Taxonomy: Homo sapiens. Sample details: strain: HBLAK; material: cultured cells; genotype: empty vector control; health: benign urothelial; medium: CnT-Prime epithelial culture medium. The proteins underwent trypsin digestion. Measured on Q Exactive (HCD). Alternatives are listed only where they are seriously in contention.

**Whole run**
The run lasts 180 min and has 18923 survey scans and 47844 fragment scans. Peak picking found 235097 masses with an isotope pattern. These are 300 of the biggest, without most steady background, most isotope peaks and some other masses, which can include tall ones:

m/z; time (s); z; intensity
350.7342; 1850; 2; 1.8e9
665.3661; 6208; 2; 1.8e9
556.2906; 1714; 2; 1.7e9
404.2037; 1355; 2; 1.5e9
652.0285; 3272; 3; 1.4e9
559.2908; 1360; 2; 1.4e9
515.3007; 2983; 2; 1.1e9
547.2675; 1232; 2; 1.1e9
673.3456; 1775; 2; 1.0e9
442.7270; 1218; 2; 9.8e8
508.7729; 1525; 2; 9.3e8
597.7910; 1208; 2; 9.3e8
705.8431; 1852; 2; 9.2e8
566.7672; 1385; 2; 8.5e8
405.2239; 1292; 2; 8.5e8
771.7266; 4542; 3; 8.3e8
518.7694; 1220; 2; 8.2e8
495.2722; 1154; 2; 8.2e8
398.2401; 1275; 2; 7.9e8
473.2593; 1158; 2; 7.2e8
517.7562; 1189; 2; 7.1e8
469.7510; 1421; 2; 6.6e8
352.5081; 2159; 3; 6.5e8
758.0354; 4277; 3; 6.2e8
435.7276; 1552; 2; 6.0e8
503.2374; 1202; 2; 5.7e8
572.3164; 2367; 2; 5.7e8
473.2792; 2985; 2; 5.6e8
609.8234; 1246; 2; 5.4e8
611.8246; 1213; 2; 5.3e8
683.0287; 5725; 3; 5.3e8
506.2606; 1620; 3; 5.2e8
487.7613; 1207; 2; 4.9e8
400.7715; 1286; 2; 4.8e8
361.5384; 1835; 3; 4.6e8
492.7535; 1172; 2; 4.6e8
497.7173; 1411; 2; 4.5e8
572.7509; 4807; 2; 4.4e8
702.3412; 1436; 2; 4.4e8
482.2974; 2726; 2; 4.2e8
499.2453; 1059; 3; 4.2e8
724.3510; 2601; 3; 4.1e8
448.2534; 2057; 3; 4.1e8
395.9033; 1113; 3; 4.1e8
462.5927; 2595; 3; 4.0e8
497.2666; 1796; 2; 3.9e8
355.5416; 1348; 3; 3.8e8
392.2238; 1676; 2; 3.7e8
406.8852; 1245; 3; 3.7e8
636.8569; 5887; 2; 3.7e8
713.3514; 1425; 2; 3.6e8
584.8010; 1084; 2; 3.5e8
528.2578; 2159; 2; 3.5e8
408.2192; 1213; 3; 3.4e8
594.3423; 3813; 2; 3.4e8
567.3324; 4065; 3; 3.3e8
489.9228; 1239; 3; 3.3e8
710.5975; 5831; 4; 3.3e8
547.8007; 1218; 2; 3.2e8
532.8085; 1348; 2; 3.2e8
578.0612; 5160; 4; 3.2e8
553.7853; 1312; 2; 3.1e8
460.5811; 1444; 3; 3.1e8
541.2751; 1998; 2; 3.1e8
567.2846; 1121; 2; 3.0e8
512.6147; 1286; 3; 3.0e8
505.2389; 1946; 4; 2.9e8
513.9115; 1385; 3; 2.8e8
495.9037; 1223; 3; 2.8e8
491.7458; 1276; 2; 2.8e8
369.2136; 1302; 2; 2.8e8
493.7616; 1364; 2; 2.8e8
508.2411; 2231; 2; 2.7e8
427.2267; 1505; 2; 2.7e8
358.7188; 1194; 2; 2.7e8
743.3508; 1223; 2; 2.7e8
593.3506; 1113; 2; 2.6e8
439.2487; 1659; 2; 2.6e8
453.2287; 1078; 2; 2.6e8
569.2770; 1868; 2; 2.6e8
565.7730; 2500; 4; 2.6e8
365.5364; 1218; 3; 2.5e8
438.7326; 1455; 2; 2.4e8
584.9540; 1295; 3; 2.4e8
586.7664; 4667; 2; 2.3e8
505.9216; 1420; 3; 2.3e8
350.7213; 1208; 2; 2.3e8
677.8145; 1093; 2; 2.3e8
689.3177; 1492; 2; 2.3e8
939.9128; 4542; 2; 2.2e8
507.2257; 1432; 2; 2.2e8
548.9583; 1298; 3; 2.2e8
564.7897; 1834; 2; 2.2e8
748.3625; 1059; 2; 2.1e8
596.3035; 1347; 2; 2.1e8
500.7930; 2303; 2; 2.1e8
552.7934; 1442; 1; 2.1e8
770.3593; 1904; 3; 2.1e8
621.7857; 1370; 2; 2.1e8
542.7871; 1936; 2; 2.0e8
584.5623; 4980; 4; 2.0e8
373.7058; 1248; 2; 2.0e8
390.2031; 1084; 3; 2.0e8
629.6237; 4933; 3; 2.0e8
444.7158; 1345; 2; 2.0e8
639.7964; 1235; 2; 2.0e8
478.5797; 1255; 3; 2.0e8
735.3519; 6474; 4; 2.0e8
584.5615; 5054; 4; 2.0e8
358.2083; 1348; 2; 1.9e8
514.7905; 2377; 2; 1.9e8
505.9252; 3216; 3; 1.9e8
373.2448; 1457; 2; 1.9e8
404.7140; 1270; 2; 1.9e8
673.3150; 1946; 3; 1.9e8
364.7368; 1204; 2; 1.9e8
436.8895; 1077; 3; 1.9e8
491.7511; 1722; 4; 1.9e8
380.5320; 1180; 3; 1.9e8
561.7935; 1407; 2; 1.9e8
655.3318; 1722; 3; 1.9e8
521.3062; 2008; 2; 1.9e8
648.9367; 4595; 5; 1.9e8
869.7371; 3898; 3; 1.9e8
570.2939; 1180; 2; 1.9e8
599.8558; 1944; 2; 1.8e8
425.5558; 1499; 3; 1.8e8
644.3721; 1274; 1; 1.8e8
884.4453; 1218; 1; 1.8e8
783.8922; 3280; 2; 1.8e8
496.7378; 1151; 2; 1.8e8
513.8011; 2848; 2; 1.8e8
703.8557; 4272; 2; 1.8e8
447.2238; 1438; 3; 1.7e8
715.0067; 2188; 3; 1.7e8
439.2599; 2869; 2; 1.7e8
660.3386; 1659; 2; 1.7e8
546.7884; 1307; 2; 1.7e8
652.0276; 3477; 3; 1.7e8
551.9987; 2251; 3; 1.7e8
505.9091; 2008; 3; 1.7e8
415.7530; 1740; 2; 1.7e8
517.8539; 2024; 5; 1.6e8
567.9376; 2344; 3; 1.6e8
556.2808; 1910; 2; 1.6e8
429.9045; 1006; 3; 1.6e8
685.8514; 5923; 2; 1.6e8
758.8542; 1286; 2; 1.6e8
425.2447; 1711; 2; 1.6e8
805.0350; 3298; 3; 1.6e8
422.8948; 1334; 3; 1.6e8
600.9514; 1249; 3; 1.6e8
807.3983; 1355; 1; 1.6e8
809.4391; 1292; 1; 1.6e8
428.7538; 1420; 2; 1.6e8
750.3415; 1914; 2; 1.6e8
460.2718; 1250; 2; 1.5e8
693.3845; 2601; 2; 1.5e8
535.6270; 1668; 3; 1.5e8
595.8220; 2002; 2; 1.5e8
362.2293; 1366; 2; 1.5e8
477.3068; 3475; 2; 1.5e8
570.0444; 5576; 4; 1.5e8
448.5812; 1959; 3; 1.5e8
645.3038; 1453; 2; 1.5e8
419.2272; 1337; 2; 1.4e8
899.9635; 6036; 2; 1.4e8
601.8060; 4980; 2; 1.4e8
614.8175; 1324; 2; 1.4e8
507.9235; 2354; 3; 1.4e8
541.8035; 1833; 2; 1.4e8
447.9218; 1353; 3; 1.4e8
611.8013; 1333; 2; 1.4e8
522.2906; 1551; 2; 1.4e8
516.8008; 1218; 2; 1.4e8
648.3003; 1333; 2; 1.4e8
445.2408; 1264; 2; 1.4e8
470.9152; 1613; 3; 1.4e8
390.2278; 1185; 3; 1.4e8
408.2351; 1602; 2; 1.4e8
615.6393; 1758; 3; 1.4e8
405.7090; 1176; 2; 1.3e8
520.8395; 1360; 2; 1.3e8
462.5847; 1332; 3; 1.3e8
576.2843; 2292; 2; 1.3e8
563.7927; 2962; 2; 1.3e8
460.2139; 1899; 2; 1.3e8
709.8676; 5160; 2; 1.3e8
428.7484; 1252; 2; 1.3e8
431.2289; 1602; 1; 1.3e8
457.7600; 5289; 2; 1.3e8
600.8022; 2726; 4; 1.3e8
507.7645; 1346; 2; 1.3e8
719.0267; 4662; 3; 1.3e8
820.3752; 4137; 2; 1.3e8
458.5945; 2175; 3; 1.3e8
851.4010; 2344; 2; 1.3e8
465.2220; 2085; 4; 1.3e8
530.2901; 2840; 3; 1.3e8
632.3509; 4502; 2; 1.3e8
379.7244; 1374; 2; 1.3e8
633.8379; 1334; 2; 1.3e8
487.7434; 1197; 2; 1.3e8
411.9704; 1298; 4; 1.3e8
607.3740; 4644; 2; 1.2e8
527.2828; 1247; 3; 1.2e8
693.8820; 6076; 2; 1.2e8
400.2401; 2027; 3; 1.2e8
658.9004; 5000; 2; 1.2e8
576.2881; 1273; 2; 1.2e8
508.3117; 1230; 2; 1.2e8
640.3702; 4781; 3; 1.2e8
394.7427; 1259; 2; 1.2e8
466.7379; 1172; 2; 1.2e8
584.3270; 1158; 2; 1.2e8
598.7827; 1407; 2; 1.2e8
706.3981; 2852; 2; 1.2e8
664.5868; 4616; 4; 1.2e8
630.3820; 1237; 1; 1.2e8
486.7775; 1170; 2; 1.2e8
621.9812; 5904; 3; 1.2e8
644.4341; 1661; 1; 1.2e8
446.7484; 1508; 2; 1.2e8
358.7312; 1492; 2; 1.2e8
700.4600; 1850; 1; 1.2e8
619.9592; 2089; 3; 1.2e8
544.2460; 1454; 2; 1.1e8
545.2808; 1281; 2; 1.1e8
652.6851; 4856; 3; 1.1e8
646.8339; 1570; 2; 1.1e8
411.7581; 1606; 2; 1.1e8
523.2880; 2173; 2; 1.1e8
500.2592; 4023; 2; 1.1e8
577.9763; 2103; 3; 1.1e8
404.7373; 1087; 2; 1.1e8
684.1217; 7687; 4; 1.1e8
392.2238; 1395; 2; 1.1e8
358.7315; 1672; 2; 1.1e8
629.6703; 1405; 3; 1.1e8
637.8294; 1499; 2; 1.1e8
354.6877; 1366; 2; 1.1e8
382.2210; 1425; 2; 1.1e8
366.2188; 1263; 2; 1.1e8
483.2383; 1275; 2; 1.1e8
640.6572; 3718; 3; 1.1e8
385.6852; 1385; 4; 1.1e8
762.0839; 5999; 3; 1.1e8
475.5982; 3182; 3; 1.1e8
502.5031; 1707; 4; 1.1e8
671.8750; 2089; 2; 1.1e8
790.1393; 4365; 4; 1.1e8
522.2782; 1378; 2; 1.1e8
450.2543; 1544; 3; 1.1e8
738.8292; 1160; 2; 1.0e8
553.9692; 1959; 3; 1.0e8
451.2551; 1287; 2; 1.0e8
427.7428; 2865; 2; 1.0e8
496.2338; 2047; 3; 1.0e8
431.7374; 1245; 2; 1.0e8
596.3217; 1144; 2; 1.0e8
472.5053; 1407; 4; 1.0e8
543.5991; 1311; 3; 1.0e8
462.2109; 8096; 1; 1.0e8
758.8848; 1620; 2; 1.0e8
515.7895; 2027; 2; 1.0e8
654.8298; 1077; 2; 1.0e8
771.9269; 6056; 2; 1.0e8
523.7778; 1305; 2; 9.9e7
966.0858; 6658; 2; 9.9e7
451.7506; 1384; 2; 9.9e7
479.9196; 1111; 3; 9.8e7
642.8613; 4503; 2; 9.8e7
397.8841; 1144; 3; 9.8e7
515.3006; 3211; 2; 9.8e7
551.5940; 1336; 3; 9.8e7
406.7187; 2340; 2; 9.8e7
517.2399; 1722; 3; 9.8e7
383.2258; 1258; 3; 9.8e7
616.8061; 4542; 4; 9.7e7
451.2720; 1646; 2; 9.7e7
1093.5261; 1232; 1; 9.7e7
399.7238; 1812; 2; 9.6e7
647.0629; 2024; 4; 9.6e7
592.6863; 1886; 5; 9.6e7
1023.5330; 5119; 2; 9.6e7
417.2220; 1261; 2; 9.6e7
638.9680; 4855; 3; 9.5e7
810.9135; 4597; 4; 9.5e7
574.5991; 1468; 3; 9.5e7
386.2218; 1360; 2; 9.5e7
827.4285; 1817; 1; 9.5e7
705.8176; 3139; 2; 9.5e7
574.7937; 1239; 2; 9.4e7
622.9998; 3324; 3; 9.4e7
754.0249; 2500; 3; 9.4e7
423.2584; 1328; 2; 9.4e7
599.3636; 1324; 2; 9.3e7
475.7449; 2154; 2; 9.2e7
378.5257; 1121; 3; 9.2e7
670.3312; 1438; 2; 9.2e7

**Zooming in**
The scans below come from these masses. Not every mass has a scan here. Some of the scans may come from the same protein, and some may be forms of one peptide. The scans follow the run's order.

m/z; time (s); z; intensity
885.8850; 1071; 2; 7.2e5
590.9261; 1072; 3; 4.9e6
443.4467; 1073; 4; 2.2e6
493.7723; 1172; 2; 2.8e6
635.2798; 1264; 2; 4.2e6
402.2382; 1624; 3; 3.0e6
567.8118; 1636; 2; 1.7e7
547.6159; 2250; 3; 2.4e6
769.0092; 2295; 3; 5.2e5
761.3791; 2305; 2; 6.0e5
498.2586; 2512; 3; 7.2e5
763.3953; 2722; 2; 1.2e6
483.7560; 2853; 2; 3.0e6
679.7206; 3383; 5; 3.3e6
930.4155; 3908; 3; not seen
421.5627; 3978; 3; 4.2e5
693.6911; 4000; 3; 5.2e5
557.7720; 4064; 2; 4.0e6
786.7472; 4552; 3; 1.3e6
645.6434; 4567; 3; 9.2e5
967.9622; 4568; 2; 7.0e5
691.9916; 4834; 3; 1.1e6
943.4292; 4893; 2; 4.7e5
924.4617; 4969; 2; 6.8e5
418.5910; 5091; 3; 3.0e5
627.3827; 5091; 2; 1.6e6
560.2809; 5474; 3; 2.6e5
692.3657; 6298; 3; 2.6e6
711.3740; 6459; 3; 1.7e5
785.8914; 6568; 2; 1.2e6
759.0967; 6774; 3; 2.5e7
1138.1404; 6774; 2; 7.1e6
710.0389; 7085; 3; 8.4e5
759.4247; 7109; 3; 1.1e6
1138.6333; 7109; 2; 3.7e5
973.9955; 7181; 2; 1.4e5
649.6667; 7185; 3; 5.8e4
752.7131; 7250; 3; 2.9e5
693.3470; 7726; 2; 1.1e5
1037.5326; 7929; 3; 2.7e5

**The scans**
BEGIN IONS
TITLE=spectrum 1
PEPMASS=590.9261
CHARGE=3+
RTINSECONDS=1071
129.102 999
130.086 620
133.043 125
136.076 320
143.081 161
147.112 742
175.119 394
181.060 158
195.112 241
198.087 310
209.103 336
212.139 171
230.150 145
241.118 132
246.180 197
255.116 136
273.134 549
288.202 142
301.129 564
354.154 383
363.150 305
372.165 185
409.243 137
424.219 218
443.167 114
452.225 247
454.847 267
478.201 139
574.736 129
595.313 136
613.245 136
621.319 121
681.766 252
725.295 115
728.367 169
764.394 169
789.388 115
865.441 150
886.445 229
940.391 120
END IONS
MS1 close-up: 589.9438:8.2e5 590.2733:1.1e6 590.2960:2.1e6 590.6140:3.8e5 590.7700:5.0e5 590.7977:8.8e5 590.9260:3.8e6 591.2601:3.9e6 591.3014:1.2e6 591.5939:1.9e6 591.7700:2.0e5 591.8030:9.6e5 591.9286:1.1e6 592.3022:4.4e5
Annotation:
129.102,y_1-H2O
130.086,y_1-NH3
133.043,imm(C(cam))
136.076,imm(Y)
147.112,y_1
209.103,int(AH)
246.180,y_2
255.116,b_4²⁺
273.134,a_2
301.129,b_2
354.154,b_3-H2O
363.150,b_6²⁺
372.165,b_3
409.243,y_3
443.167,b_7²⁺
478.201,int(PGHAD)
595.313,y_5
681.766,b_12²⁺
725.295,b_6
789.388,y_7
886.445,y_8
Candidate: HYAHTDC(cam)PGHADYVK [secure, 99%]
From: Elongation factor Tu, mitochondrial (TUFM, P49411)

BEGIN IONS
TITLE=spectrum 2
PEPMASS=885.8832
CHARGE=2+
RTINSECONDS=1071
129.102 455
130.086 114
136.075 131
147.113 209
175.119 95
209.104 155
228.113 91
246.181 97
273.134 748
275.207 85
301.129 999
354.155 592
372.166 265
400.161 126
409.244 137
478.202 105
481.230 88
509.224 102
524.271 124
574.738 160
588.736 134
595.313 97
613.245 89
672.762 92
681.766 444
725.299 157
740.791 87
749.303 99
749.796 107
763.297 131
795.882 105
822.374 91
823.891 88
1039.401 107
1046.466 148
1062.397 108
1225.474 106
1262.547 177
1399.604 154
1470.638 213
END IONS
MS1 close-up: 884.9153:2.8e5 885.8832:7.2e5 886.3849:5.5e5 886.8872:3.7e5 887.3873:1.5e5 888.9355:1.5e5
The same neutral mass as scan 1, at another charge and at about the same time. Shared peaks include that scan's b_2, b_3, b_6, b_12²⁺, y_1, y_2, y_3 and y_5.
Annotation:
129.102,y_1-H2O
130.086,y_1-NH3
136.075,imm(Y)
147.113,y_1
209.104,int(AH)
246.181,y_2
273.134,a_2
301.129,b_2
354.155,b_3-H2O
372.166,b_3
409.244,y_3
478.202,int(PGHAD)
481.230,a_4
509.224,b_4
524.271,y_4
588.736,b_10²⁺
595.313,y_5
672.762,b_12-H2O²⁺
681.766,b_12²⁺
725.299,b_6
763.297,b_13²⁺
1039.401,b_9
1046.466,y_9
1262.547,y_11
1399.604,y_12
1470.638,y_13
Candidate: HYAHTDC(cam)PGHADYVK [secure, 99%]
From: Elongation factor Tu, mitochondrial (TUFM, P49411)

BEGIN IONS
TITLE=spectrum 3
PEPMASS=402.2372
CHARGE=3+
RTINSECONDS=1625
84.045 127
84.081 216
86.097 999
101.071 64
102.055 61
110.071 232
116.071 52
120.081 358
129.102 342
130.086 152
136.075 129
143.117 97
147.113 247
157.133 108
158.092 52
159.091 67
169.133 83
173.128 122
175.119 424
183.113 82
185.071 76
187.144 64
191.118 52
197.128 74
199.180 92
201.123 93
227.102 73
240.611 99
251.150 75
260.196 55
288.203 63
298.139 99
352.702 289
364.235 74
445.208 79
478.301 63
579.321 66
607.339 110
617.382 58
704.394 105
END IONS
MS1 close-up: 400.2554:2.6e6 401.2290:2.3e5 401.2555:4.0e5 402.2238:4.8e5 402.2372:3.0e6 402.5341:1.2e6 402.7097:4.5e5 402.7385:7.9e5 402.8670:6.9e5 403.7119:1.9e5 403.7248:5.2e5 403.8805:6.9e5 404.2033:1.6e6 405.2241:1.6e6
Annotation:
84.045,imm(E-H2O)
84.081,imm(K-NH3)
86.097,imm(L/I)
101.071,imm(Q)
102.055,imm(E)
110.071,imm(H)
129.102,y_1-H2O
130.086,y_1-NH3
147.113,y_1
199.180,a_2
364.235,b_3
Candidate: ILHLLGQEGPK [uncertain, 55%]; alternatively LHIHRAEISK picked at isotope +1 [outside chance, 5%]
The evidence is split between these peptides.
From: Coatomer subunit gamma-1 (COPG1, Q9Y678), if the peptide is right

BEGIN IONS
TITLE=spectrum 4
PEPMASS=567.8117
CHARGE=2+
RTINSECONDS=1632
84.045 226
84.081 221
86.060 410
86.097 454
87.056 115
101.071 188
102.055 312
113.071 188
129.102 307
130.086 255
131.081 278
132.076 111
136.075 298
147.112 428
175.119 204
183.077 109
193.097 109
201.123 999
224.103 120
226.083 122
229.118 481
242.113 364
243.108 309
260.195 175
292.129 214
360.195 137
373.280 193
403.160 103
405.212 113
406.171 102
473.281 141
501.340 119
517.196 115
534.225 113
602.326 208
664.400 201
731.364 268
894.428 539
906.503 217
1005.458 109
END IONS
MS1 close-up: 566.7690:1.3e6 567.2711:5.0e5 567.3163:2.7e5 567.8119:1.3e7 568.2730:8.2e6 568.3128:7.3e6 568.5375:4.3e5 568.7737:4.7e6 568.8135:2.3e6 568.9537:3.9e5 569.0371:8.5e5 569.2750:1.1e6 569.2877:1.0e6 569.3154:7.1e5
Annotation:
84.045,imm(E-H2O)
84.081,imm(K-NH3)
86.097,imm(L/I)
87.056,imm(N)
101.071,imm(Q)
102.055,imm(E)
129.102,y_1-H2O
130.086,y_1-NH3
136.075,imm(Y)
147.112,y_1
201.123,a_2
229.118,b_2
260.195,y_2
373.280,y_3
405.212,int(YQL)
406.171,int(NQY)
501.340,y_4
664.400,y_5
906.503,y_7
Candidate: VENQYQLLK [secure, 99%]
From: Inhibitor of nuclear factor kappa-B kinase-interacting protein (IKBIP, Q70UQ0)

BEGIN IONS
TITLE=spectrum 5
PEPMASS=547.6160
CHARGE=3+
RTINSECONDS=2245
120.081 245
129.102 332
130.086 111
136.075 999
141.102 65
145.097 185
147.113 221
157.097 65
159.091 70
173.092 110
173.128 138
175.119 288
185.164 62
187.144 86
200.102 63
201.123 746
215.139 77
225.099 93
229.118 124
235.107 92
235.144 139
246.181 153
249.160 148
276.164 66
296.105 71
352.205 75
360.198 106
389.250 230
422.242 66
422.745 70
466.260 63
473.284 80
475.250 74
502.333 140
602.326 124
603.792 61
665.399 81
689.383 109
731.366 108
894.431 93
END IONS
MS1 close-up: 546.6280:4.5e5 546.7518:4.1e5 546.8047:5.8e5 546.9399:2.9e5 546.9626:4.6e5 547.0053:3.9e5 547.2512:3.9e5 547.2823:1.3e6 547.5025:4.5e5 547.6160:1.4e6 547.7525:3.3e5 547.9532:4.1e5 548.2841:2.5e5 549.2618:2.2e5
Annotation:
120.081,imm(F)
129.102,y_1-H2O
130.086,y_1-NH3
147.113,y_1
422.242,y_3
Candidate: KVDSHQHQKMQFK [uncertain, 60%]
From: Proton channel OTOP1 (OTOP1, Q7RTM1), if the peptide is right

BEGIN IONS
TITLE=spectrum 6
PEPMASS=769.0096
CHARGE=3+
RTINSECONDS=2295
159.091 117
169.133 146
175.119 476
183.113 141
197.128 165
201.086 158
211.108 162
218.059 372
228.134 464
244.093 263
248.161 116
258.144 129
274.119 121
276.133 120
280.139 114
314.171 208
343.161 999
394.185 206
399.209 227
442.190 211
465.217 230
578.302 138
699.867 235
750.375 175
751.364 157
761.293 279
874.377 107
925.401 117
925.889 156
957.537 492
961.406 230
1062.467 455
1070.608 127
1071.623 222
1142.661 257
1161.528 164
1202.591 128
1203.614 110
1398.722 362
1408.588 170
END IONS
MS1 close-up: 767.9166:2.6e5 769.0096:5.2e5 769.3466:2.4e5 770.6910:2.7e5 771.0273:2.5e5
Annotation:
175.119,y_1
211.108,b_2-NH3
228.134,b_2
244.093,int(QD)
343.161,b_3
399.209,y_3
442.190,int(PTGAD)
761.293,y_6
874.377,y_7
925.401,y_17²⁺
961.406,y_8
1062.467,y_9
1161.528,y_10
1408.588,y_12
Candidate: VQDIPTGADSC(cam)VTSLSC(cam)DSHR [secure, 99%]
From: Regulatory-associated protein of mTOR (RPTOR, Q8N122)

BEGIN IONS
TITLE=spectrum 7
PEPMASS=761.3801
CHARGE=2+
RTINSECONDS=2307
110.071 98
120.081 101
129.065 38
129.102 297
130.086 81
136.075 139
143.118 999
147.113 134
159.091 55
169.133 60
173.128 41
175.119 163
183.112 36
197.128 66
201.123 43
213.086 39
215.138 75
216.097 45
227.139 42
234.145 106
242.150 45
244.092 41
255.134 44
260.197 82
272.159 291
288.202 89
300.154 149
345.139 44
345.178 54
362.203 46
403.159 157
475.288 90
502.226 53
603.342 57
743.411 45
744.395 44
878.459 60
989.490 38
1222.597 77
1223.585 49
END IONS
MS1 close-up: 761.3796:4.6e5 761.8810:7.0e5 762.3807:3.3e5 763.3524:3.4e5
Annotation:
120.081,imm(F)
129.102,y_1-H2O
130.086,y_1-NH3
143.118,a_1
147.113,y_1
216.097,int(TN)
234.145,y_2
242.150,int(QL)
244.092,int(NE)
272.159,a_2
300.154,b_2
345.139,int(ETN)
345.178,y_3-NH3
362.203,y_3
475.288,y_4
603.342,y_5
878.459,y_7
989.490,y_8-H2O
1222.597,y_10
Candidate: (cam)-LETNEFQQLQSK [favoured, 70%]
From: Inhibitor of nuclear factor kappa-B kinase-interacting protein (IKBIP, Q70UQ0), if the peptide is right

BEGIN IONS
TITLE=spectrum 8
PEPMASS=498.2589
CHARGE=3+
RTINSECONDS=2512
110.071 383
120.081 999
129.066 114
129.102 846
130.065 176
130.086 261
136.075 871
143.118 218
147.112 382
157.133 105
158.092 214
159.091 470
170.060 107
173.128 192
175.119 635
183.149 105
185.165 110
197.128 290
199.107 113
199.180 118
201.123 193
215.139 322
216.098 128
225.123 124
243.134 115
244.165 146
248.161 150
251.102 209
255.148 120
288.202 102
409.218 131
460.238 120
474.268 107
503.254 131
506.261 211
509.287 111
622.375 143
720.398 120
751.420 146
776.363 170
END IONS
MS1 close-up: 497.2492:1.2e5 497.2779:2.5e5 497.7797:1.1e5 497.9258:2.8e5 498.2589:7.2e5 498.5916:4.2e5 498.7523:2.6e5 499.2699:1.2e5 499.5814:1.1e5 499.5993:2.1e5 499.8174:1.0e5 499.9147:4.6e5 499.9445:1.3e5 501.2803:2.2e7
Annotation:
136.075,imm(Y)
158.092,y_1-NH3
159.091,imm(W)
175.119,y_1
503.254,y_4
506.261,b_4
776.363,y_6
Candidate: KYDVPLSWEQAR picked at isotope +1 [favoured, 75%]
From: Germinal-center associated nuclear protein (MCM3AP, O60318), if the peptide is right

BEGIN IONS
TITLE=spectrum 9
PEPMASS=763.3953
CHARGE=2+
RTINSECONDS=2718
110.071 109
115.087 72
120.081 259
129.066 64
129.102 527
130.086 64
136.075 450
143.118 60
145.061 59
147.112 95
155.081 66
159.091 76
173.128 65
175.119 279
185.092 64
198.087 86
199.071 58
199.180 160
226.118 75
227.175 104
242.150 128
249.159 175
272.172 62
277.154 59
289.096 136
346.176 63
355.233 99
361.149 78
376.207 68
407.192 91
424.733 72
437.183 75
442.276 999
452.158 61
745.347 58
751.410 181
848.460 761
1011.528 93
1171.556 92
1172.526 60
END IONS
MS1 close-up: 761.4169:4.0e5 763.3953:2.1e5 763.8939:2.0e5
Annotation:
136.075,imm(Y)
175.119,y_1
199.180,a_2
227.175,b_2
242.150,int(LQ)
289.096,int(QC(cam))
355.233,b_3
376.207,y_7²⁺
407.192,int(PPPD)
424.733,y_8²⁺
442.276,y_4
452.158,int(QC(cam)Y)
751.410,y_7
848.460,y_8
1011.528,y_9
1171.556,y_10
Candidate: LLQC(cam)YPPPDPAVR [secure, 99%]
From: AP-2 complex subunit alpha-2 (AP2A2, O94973)

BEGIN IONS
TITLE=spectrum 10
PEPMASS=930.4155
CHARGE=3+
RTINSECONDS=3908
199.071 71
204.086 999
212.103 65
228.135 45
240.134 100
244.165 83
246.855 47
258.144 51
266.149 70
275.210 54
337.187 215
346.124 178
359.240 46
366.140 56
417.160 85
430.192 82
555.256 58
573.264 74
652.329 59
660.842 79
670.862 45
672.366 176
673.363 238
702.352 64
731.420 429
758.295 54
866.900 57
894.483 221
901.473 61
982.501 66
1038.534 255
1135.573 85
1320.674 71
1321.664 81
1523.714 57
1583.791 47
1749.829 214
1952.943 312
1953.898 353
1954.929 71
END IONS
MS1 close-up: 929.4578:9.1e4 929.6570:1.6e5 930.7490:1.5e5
Annotation:
204.086,oxonium HexNAc
212.103,int(NP)
228.135,int(LN)
359.240,y_3
366.140,oxonium HexHexNAc
430.192,b_4
652.329,y_12-NH3²⁺
660.842,y_12²⁺
731.420,y_6
894.483,y_7
1038.534,y_9
1320.674,y_12
1749.829,Y0
1952.943,Y1
Candidate: SDLNPANGSYPFQALR, glycosylated (about 1038 Da of glycan, composition uncertain), taking the precursor as the M+1 isotope peak [probable, 90%]
From: Putative phospholipase B-like 2 (PLBD2, Q8NHP8)

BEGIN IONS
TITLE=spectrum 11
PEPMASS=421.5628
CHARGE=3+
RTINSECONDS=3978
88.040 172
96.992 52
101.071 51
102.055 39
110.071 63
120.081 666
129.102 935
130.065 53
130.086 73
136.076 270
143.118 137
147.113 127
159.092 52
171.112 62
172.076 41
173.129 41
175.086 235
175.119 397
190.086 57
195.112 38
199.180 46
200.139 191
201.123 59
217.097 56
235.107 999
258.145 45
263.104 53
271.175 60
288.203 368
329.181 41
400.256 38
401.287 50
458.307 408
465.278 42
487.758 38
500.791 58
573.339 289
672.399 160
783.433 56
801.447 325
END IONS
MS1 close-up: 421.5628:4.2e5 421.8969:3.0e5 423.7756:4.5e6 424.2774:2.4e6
Annotation:
88.040,a_1
102.055,imm(E)
120.081,imm(F)
143.118,int(GL-CO)
171.112,int(GL)
175.119,y_1
200.139,int(AK)
235.107,a_2
258.145,int(KE)
263.104,b_2
271.175,y_2-NH3
288.203,y_2
329.181,int(AKE)
401.287,y_3
458.307,y_4
465.278,y_8²⁺
500.791,y_9²⁺
573.339,y_5
672.399,y_6
783.433,y_7-H2O
801.447,y_7
Candidate: DFAKEVDGLLR [secure, 99%]
From: DnaJ homolog subfamily C member 10 (DNAJC10, Q8IXB1)

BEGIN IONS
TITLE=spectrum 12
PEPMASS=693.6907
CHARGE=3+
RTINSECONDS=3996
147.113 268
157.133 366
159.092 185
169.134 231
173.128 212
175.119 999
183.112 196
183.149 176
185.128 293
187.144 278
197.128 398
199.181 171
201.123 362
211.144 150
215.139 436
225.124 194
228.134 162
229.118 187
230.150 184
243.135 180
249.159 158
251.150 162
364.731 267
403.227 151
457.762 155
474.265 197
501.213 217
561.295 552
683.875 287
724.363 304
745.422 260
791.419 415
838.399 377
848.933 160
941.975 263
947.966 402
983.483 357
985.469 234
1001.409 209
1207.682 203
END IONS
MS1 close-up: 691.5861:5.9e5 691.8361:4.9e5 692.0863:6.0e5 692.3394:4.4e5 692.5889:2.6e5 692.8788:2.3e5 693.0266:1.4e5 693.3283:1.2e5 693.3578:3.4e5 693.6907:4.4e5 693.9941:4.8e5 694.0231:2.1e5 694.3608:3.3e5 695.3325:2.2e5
Annotation:
175.119,y_1
230.150,b_2
403.227,y_3
474.265,y_4
561.295,y_5
724.363,y_6
838.399,y_7
985.469,y_8
Candidate: TKVVYLASETFNYSAIDR picked at isotope +2 [probable, 90%]
From: Phosphatidylinositol 4-kinase type 2-alpha (PI4K2A, Q9BTU6)

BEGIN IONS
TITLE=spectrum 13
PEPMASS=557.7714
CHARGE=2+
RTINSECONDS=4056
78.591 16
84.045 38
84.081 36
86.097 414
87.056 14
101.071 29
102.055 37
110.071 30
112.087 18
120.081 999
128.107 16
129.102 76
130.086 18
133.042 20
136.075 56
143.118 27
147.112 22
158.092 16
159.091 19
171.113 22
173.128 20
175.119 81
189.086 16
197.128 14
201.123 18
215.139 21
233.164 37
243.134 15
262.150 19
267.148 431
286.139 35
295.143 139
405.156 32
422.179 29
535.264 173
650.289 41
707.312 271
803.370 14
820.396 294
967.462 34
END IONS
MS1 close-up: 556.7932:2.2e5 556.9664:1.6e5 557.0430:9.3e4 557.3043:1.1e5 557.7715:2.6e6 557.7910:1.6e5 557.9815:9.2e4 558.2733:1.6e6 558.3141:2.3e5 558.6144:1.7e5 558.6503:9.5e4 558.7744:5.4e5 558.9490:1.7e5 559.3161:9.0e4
Annotation:
86.097,imm(L/I)
112.087,imm(R-NH3)
120.081,imm(F)
133.042,imm(C(cam))
143.118,int(LG-CO)
158.092,y_1-NH3
171.113,int(LG)
175.119,y_1
262.150,y_2
267.148,a_2
286.139,int(LGD)
295.143,b_2
405.156,y_3-NH3
422.179,y_3
535.264,y_4
650.289,y_5
707.312,y_6
803.370,y_7-NH3
820.396,y_7
967.462,y_8
Candidate: FFLGDLC(cam)SR [secure, 99%]
From: Sterol-4-alpha-carboxylate 3-dehydrogenase, decarboxylating (NSDHL, Q15738)

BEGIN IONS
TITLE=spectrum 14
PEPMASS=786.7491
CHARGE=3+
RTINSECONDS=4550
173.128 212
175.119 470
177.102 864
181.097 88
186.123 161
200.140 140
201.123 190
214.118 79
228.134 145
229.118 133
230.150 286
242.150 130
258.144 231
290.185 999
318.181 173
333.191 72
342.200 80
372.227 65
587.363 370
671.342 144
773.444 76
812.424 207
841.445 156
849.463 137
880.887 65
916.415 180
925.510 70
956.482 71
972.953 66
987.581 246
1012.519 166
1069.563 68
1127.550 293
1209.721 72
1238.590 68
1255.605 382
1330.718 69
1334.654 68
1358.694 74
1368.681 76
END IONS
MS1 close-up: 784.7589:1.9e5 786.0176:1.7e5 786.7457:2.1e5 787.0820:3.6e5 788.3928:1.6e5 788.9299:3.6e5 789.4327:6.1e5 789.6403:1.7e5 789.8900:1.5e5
Annotation:
333.191,b_6-H2O²⁺
342.200,b_6²⁺
812.424,b_7
925.510,b_8
1012.519,b_18²⁺
1334.654,y_12
Candidate: VGRQELEIVIGDEHISFTTSK [probable, 90%]
From: Protein mago nashi homolog 2 (MAGOHB, Q96A72) (or a close relative)

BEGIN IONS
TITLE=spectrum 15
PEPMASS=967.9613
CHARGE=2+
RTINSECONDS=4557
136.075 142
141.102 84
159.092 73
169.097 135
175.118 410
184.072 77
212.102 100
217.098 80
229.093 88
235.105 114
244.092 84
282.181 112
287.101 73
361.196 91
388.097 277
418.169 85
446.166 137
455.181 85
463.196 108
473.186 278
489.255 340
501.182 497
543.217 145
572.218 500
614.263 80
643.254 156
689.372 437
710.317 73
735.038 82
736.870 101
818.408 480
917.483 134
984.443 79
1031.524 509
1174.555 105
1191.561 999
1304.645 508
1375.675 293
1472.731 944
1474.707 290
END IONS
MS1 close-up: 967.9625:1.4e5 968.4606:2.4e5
Annotation:
141.102,int(PA-CO)
159.092,imm(W)
169.097,int(PA)
175.118,y_1
212.102,int(NP)
217.098,b_2-H2O
229.093,int(NN)
235.105,b_2
282.181,int(PAL)
361.196,y_2
446.166,b_4-NH3
463.196,b_4
489.255,y_3
543.217,b_5-NH3
614.263,b_6-NH3
689.372,y_5
736.870,y_12²⁺
818.408,y_6
917.483,y_7
1031.524,y_8
1191.561,y_9
1304.645,y_10
1375.675,y_11
1472.731,y_12
Candidate: FSNNPALC(cam)NVESIQWR [secure, 99%]
From: Epidermal growth factor receptor (EGFR, P00533)

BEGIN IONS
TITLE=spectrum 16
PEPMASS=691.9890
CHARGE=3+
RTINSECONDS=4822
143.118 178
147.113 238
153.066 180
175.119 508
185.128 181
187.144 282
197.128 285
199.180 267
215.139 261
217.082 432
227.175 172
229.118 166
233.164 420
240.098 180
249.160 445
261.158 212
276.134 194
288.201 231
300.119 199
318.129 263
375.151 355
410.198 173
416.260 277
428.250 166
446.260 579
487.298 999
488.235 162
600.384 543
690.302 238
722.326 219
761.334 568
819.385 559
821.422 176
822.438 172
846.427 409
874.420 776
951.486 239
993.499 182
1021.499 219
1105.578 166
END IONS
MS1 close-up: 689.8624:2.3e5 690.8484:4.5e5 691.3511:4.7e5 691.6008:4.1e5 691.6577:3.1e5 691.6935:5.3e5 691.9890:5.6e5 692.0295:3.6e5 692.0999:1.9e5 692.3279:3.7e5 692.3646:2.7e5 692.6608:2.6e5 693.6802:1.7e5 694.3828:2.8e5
Annotation:
147.113,y_1
217.082,b_2
488.235,y_4
761.334,y_7
Candidate: TDKETSEEKPPAEGSEDPK [uncertain, 40%]; alternatively DSDRRPFVC(cam)SDC(cam)GKAFR picked at isotope +1 [outside chance, 15%]
The evidence is split between these peptides.
From: Testis-expressed protein 2 (TEX2, Q8IWB9), if the peptide is right

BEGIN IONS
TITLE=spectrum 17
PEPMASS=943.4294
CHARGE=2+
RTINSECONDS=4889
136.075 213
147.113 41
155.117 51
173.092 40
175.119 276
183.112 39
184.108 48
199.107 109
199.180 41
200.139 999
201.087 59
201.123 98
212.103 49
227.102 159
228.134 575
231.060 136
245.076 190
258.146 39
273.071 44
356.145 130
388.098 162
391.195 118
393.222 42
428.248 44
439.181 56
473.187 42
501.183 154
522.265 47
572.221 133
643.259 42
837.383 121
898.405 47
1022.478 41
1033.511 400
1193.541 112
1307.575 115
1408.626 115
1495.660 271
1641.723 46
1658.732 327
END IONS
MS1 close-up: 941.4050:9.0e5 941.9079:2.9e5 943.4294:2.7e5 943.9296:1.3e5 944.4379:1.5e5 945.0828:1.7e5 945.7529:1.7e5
Annotation:
136.075,imm(Y)
173.092,int(EA-CO)
175.119,y_1
200.139,a_2
201.087,int(EA)
228.134,b_2
391.195,b_3
393.222,y_3
522.265,y_4
837.383,y_6
1033.511,y_8
1193.541,y_9
1307.575,y_10
1408.626,y_11
1495.660,y_12
1641.723,y_13-NH3
1658.732,y_13
Candidate: (cam)-AVYSTNC(cam)PVWEEAFR [favoured, 70%]
From: Extended synaptotagmin-1 (ESYT1, Q9BSJ8), if the peptide is right

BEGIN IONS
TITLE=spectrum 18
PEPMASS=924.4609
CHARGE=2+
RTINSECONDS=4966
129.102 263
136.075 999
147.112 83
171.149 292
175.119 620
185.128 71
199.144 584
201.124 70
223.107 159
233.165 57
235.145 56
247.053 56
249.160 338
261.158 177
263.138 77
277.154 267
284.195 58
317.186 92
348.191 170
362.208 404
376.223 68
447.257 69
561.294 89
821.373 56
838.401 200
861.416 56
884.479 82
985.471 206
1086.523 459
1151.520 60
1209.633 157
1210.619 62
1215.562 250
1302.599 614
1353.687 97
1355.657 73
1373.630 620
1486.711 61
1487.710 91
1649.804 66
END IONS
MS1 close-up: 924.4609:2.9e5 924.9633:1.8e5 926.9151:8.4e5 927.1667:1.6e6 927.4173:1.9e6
Annotation:
136.075,imm(Y)
171.149,a_2
175.119,y_1
185.128,int(LA)
199.144,b_2
235.145,int(VY-CO)
249.160,int(YL-CO)
263.138,int(VY)
277.154,int(YL)
348.191,int(YLA)
362.208,b_3
376.223,int(VYL)
447.257,int(VYLA)
561.294,y_5
821.373,y_7-NH3
838.401,y_7
985.471,y_8
1086.523,y_9
1215.562,y_10
1302.599,y_11
1373.630,y_12
1486.711,y_13
1487.710,y_13 isotope
Candidate: VVYLASETFNYSAIDR [secure, 99%]
From: Phosphatidylinositol 4-kinase type 2-alpha (PI4K2A, Q9BTU6)

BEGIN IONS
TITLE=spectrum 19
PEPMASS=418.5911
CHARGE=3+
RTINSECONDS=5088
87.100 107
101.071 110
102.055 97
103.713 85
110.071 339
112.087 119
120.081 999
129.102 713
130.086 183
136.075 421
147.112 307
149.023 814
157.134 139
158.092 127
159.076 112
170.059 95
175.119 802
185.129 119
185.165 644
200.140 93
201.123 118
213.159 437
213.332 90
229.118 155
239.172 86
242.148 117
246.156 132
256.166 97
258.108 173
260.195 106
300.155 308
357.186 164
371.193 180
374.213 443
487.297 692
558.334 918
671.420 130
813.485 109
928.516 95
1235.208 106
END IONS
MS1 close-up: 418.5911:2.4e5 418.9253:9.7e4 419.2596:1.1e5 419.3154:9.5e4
Annotation:
101.071,imm(Q)
112.087,imm(R-NH3)
157.134,int(AL-CO)
158.092,y_1-NH3
175.119,y_1
185.129,int(AL)
185.165,a_2
201.123,int(LD-CO)
213.159,b_2
229.118,int(LD)
242.148,int(LQ)
246.156,y_2
256.166,int(AAL)
258.108,int(DAA)
300.155,int(LDA)
357.186,y_3-NH3
371.193,int(LDAA)
374.213,y_3
487.297,y_4
558.334,y_5
671.420,y_6
813.485,y_8
928.516,y_9
Candidate: LVLDAALALQAR [secure, 99%]
From: Alpha-1,3/1,6-mannosyltransferase ALG2 (ALG2, Q9H553)

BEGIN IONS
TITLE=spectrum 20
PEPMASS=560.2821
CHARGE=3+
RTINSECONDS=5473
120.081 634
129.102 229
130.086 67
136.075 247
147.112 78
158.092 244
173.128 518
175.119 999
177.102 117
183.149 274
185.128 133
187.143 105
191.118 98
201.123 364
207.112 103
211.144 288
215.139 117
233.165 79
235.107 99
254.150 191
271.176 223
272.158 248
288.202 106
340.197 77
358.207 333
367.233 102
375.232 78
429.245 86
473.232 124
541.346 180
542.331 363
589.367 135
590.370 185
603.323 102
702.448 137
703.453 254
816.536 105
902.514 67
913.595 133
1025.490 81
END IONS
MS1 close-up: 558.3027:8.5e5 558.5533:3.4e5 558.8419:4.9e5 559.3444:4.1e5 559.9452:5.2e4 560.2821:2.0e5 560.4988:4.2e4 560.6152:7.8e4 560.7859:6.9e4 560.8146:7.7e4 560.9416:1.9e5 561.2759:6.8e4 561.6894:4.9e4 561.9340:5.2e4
Annotation: no assignments
Candidate: no peptide assigned

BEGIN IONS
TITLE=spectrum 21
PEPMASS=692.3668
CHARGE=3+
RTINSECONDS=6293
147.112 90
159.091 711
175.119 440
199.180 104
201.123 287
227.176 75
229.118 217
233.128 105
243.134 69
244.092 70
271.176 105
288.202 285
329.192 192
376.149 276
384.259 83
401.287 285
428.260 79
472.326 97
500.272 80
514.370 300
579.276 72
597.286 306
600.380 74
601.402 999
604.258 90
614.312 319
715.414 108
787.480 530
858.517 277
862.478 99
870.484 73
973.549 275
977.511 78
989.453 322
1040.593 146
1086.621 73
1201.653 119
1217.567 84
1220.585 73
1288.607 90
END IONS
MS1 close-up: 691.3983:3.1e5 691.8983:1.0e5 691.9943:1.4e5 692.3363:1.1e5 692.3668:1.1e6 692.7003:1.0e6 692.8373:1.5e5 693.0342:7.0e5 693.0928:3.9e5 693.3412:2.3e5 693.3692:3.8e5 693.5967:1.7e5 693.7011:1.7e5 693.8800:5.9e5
Annotation:
159.091,imm(W)
175.119,y_1
199.180,int(IL-CO)
201.123,int(SI)
227.176,int(IL)
229.118,int(DL)
243.134,int(LE)
244.092,int(EN)
271.176,y_2-NH3
288.202,y_2
376.149,int(PYD)
384.259,y_3-NH3
401.287,y_3
500.272,b_4
514.370,y_4
597.286,b_5-NH3
601.402,y_5
604.258,int(PYDLD)
614.312,b_5
787.480,y_6
858.517,y_7
973.549,y_8
989.453,b_8
1086.621,y_9
1201.653,y_10
1217.567,b_10
1288.607,b_11
Candidate: KLEENPYDLDAWSILIR [secure, 99%]
From: Cleavage stimulation factor subunit 3 (CSTF3, Q12996)

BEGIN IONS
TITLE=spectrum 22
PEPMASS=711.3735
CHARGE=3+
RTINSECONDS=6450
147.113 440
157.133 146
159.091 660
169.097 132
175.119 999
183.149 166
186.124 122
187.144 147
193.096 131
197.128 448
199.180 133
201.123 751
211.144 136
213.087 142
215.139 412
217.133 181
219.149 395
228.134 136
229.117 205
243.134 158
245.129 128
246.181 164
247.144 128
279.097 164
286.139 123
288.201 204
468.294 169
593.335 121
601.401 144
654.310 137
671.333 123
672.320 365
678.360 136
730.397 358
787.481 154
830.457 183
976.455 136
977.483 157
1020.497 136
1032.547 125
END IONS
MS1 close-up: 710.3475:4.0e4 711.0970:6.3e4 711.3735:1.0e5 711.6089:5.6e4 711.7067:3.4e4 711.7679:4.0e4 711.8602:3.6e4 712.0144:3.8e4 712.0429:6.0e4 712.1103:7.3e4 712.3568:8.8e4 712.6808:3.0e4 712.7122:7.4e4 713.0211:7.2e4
Annotation:
159.091,imm(W)
175.119,y_1
186.124,b_1
288.201,y_2
601.401,y_5
654.310,b_5-NH3
671.333,b_5
787.481,y_6
Candidate: (cam)-KLEENPYDLDAWSILIR [outside chance, 35%]; alternatively K(cam)LEENPYDLDAWSILIR [outside chance, 5%]
These differ only in where the modification sits.
From: Cleavage stimulation factor subunit 3 (CSTF3, Q12996), if the peptide is right

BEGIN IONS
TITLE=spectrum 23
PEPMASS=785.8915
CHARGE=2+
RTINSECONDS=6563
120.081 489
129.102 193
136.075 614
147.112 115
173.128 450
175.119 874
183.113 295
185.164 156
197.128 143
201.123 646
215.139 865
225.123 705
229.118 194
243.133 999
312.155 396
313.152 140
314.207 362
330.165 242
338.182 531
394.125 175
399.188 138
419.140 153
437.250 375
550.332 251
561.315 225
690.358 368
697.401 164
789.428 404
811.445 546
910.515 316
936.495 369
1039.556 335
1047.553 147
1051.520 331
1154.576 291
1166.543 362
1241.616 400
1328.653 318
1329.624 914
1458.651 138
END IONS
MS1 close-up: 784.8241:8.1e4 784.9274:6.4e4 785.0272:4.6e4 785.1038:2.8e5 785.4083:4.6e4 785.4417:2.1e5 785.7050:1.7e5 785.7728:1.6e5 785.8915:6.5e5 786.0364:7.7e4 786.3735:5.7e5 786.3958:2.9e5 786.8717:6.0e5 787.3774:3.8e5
Annotation:
120.081,imm(F)
136.075,imm(Y)
173.128,int(IS-CO)
175.119,y_1
183.113,int(IS-H2O)
201.123,int(IS)
215.139,a_2
225.123,b_2-H2O
229.118,int(EV)
243.133,b_2
312.155,b_3-H2O
330.165,b_3
338.182,y_2
399.188,b_4-H2O
419.140,int(SSDE)
437.250,y_3
550.332,y_4
697.401,y_5
811.445,y_6
910.515,y_7
1039.556,y_8
1154.576,y_9
1241.616,y_10
1328.653,y_11
Candidate: (ac)-SISSDEVNFLVYR [secure, 99%]
From: F-box-like/WD repeat-containing protein TBL1XR1 (TBL1XR1, Q9BZK7)

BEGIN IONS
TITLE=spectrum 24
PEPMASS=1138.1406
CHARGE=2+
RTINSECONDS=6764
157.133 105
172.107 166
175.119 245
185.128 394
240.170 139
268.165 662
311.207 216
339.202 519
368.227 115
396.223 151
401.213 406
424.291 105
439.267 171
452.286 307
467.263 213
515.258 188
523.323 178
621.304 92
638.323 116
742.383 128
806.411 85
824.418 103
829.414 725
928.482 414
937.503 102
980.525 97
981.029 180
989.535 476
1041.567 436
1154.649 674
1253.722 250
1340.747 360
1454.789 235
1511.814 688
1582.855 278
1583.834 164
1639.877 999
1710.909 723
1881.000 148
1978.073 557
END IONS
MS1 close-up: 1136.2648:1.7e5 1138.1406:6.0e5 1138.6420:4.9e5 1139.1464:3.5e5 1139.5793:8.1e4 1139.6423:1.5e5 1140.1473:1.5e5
Annotation:
157.133,a_2
175.119,y_1
185.128,b_2
268.165,int(IPG)
339.202,int(AIPG)
396.223,int(PGLAG)
401.213,y_3
424.291,a_5
452.286,b_5
467.263,int(PGLAGA)
515.258,y_4
742.383,y_6
829.414,y_7
928.482,y_8
980.525,y_20-H2O²⁺
981.029,y_20-NH3²⁺
989.535,y_20²⁺
1041.567,y_9
1154.649,y_10
1253.722,y_11
1340.747,y_12
1454.789,y_13
1511.814,y_14
1582.855,y_15
1639.877,y_16
1710.909,y_17
1881.000,y_19
1978.073,y_20
Candidate: IAIPGLAGAGNSVLLVSNLNPER [secure, 99%]
From: Polypyrimidine tract-binding protein 1 (PTBP1, P26599)

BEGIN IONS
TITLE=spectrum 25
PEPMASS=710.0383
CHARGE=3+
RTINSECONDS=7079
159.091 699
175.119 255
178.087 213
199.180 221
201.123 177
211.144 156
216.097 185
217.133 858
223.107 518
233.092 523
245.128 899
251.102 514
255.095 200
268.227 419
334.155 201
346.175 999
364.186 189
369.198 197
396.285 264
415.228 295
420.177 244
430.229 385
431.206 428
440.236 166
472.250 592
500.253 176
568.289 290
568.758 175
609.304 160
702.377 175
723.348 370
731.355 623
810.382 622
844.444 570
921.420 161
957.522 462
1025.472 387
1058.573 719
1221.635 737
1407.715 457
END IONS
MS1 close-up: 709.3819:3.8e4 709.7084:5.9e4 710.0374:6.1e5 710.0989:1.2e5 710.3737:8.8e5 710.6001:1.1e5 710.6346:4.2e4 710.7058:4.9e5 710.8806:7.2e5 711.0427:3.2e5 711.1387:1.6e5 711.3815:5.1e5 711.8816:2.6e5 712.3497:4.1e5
Annotation:
159.091,imm(W)
175.119,y_1
201.123,int(SL)
211.144,int(LP)
217.133,int(PF-CO)
223.107,a_2
233.092,b_2-H2O
245.128,int(PF)
251.102,b_2
334.155,int(FW)
346.175,b_3-H2O
364.186,b_3
369.198,y_2
431.206,int(PFW)
440.236,y_3
568.289,y_4
731.355,y_5
844.444,y_6
957.522,y_7
1058.573,y_8
1221.635,y_9
1407.715,y_10
Candidate: YSLLPFWYTLLYQAH(cam)R [probable, 90%]
From: Neutral alpha-glucosidase AB (GANAB, Q14697)

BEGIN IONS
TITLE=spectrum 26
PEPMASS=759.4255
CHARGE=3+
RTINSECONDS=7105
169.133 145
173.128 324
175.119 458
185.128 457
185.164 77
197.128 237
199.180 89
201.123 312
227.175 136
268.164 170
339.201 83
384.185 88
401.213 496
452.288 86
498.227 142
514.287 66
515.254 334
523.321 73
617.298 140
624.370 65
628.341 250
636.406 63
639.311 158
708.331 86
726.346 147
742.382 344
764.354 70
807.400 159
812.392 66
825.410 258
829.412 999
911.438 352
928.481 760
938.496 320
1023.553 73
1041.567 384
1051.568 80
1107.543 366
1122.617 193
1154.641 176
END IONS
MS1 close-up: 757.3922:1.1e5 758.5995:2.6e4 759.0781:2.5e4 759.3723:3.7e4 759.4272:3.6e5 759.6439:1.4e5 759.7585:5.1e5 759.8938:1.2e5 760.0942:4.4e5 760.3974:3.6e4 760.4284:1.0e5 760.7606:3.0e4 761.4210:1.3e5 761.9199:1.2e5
Relative to scan 24, this peptide measures about 0.99 Da heavier. The peaks in common include scan 24's y_1, y_3, y_4, y_6, y_7, y_8, y_9 and y_10.
Annotation:
175.119,y_1
185.128,b_2
199.180,int(LL-CO)
227.175,int(LL)
268.164,int(IPG)
339.201,int(AIPG)
384.185,y_3-NH3
401.213,y_3
452.288,b_5
498.227,y_4-NH3
515.254,y_4
628.341,y_5
636.406,b_7
742.382,y_6
812.392,y_7-NH3
829.412,y_7
928.481,y_8
1023.553,b_12
1041.567,y_9
1122.617,b_13
1154.641,y_10
Candidate: IAIPGLAGAGN(deam)SVLLVSNLNPER [probable, 90%]
From: Polypyrimidine tract-binding protein 1 (PTBP1, P26599)

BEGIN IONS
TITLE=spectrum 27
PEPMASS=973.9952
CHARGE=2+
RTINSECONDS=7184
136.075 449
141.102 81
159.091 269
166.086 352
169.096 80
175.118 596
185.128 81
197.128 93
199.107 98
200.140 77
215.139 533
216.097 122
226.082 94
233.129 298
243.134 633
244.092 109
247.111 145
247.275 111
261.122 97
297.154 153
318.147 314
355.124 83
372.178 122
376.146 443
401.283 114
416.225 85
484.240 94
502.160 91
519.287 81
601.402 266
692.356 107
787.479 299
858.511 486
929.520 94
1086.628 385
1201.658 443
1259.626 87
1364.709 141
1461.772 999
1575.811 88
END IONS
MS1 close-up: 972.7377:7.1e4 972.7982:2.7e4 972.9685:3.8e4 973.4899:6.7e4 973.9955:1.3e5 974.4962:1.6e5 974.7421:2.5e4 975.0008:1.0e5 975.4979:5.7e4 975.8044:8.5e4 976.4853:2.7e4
Against scan 21, the neutral mass is about 128.10 Da lighter. Shared peaks include scan 21's y_1, y_3, y_5, y_6, y_7, y_9 and y_10. Moved by the same mass: that scan's b_4 to 372.178 (b_3 here).
Annotation:
136.075,imm(Y)
159.091,imm(W)
175.118,y_1
215.139,a_2
216.097,int(EN-CO)
226.082,int(EN-H2O)
233.129,int(PY-CO)
243.134,b_2
244.092,int(EN)
261.122,int(PY)
372.178,b_3
401.283,y_3
601.402,y_5
787.479,y_6
858.511,y_7
1086.628,y_9
1201.658,y_10
1364.709,y_11
1461.772,y_12
1575.811,y_13
Candidate: LEENPYDLDAWSILIR [secure, 99%]
From: Cleavage stimulation factor subunit 3 (CSTF3, Q12996)

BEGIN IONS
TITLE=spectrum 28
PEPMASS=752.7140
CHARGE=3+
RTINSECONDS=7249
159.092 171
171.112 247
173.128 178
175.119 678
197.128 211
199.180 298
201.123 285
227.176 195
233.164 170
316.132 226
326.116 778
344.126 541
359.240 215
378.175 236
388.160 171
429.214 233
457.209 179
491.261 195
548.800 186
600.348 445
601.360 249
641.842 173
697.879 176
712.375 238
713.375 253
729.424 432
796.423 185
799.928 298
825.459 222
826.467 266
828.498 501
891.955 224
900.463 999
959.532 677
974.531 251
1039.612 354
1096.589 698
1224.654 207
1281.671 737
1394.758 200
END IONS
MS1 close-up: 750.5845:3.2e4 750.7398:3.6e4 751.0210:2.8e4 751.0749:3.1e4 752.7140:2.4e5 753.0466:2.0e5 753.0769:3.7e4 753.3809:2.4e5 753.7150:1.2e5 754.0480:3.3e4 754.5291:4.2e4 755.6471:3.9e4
Annotation: no assignments
Candidate: unidentified

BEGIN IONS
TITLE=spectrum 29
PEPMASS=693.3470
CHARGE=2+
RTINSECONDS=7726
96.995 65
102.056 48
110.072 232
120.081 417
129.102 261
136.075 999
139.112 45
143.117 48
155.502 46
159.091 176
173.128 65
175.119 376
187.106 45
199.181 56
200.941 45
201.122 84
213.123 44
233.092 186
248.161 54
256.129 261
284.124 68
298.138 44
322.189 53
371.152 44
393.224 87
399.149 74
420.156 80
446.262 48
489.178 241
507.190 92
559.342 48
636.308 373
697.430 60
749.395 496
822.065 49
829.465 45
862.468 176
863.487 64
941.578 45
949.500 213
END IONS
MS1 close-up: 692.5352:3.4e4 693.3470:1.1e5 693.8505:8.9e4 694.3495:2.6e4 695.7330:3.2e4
Annotation:
102.056,imm(E)
120.081,imm(F)
136.075,imm(Y)
173.128,int(SL-CO)
175.119,y_1
201.122,int(SL)
322.189,y_2
393.224,y_3
636.308,y_5
749.395,y_6
862.468,y_7
949.500,y_8
Candidate: C(cam)LYSLINEAFR [secure, 99%]
From: Peroxisomal bifunctional enzyme (EHHADH, Q08426)

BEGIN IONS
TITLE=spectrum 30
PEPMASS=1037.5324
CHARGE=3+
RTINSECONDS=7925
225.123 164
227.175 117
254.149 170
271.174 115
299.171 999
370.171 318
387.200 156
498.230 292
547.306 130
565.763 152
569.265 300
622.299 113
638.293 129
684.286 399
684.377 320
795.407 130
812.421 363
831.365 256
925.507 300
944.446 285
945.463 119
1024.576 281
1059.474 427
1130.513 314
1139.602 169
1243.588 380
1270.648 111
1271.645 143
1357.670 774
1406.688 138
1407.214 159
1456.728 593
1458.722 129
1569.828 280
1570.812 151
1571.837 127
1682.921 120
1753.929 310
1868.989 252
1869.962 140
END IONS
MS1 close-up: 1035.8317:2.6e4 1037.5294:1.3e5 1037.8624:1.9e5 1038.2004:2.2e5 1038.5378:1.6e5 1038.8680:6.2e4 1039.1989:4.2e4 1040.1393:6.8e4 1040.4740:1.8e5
Annotation:
227.175,int(LI)
271.174,a_2
299.171,b_2
370.171,int(QPGS)
498.230,int(PGSQQ)
547.306,y_5
569.265,int(PGSQQA)
684.377,y_6
795.407,y_7-NH3
812.421,y_7
925.507,y_8
1024.576,y_9
1139.602,y_10
1270.648,y_11
1271.645,y_11 isotope
1357.670,y_12
1406.688,y_26²⁺
1456.728,y_13
1569.828,y_14
1682.921,y_15
1753.929,b_16
1868.989,y_17
Candidate: (cam)-IQPGSQQADFLDALIVSMDVIQHETIGK [outside chance, 35%]
From: X-ray repair cross-complementing protein 5 (XRCC5, P13010), if the peptide is right

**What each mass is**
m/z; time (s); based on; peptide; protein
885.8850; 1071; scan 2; HYAHTDC(cam)PGHADYVK; TUFM
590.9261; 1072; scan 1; HYAHTDC(cam)PGHADYVK; TUFM
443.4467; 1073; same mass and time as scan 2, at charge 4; HYAHTDC(cam)PGHADYVK; TUFM
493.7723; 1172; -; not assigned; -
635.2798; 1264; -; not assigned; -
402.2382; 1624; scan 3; ILHLLGQEGPK (uncertain); COPG1, if the peptide is right
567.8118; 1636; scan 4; VENQYQLLK; IKBIP
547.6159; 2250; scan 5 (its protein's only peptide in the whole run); KVDSHQHQKMQFK (uncertain); OTOP1, if the peptide is right (rests on one peptide)
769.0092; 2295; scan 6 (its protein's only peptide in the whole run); VQDIPTGADSC(cam)VTSLSC(cam)DSHR; RPTOR (rests on one peptide)
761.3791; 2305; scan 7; (cam)-LETNEFQQLQSK (uncertain); IKBIP, if the peptide is right
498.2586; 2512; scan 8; KYDVPLSWEQAR picked at isotope +1 (uncertain); MCM3AP, if the peptide is right
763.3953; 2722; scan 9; LLQC(cam)YPPPDPAVR; AP2A2
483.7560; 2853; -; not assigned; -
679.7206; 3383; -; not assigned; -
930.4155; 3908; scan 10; SDLNPANGSYPFQALR, glycosylated (about 1038 Da of glycan, composition uncertain), taking the precursor as the M+1 isotope peak; PLBD2
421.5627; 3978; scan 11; DFAKEVDGLLR; DNAJC10
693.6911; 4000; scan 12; TKVVYLASETFNYSAIDR picked at isotope +2; PI4K2A
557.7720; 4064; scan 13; FFLGDLC(cam)SR; NSDHL
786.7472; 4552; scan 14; VGRQELEIVIGDEHISFTTSK; MAGOHB (or a close relative)
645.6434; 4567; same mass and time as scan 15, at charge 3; FSNNPALC(cam)NVESIQWR; EGFR
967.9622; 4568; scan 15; FSNNPALC(cam)NVESIQWR; EGFR
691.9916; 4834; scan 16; TDKETSEEKPPAEGSEDPK (only a guess); TEX2, if the peptide is right
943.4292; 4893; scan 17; (cam)-AVYSTNC(cam)PVWEEAFR (uncertain); ESYT1, if the peptide is right
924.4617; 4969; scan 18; VVYLASETFNYSAIDR; PI4K2A
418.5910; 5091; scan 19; LVLDAALALQAR; ALG2
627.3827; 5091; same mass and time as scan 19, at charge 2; LVLDAALALQAR; ALG2
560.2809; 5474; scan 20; not assigned; -
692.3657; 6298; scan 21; KLEENPYDLDAWSILIR; CSTF3
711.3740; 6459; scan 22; (cam)-KLEENPYDLDAWSILIR (only a guess); CSTF3, if the peptide is right
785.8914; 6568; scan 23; (ac)-SISSDEVNFLVYR; TBL1XR1
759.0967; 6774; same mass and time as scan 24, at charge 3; IAIPGLAGAGNSVLLVSNLNPER; PTBP1
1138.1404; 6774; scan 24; IAIPGLAGAGNSVLLVSNLNPER; PTBP1
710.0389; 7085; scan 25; YSLLPFWYTLLYQAH(cam)R; GANAB
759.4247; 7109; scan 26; IAIPGLAGAGN(deam)SVLLVSNLNPER; PTBP1
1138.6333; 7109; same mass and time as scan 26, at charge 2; IAIPGLAGAGN(deam)SVLLVSNLNPER; PTBP1
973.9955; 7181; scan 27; LEENPYDLDAWSILIR; CSTF3
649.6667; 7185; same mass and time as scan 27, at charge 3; LEENPYDLDAWSILIR; CSTF3
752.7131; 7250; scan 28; not assigned; -
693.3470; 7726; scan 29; C(cam)LYSLINEAFR; EHHADH
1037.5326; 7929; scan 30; (cam)-IQPGSQQADFLDALIVSMDVIQHETIGK (only a guess); XRCC5, if the peptide is right

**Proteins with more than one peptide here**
- Scans 12 and 18: 2 peptides of Phosphatidylinositol 4-kinase type 2-alpha (PI4K2A, Q9BTU6). These scans cover residues 211-228 of its 479 residues.
- Scans 21 and 27: 2 peptides of Cleavage stimulation factor subunit 3 (CSTF3, Q12996). These scans cover residues 24-40 of its 717 residues. Scan 22 may belong here too.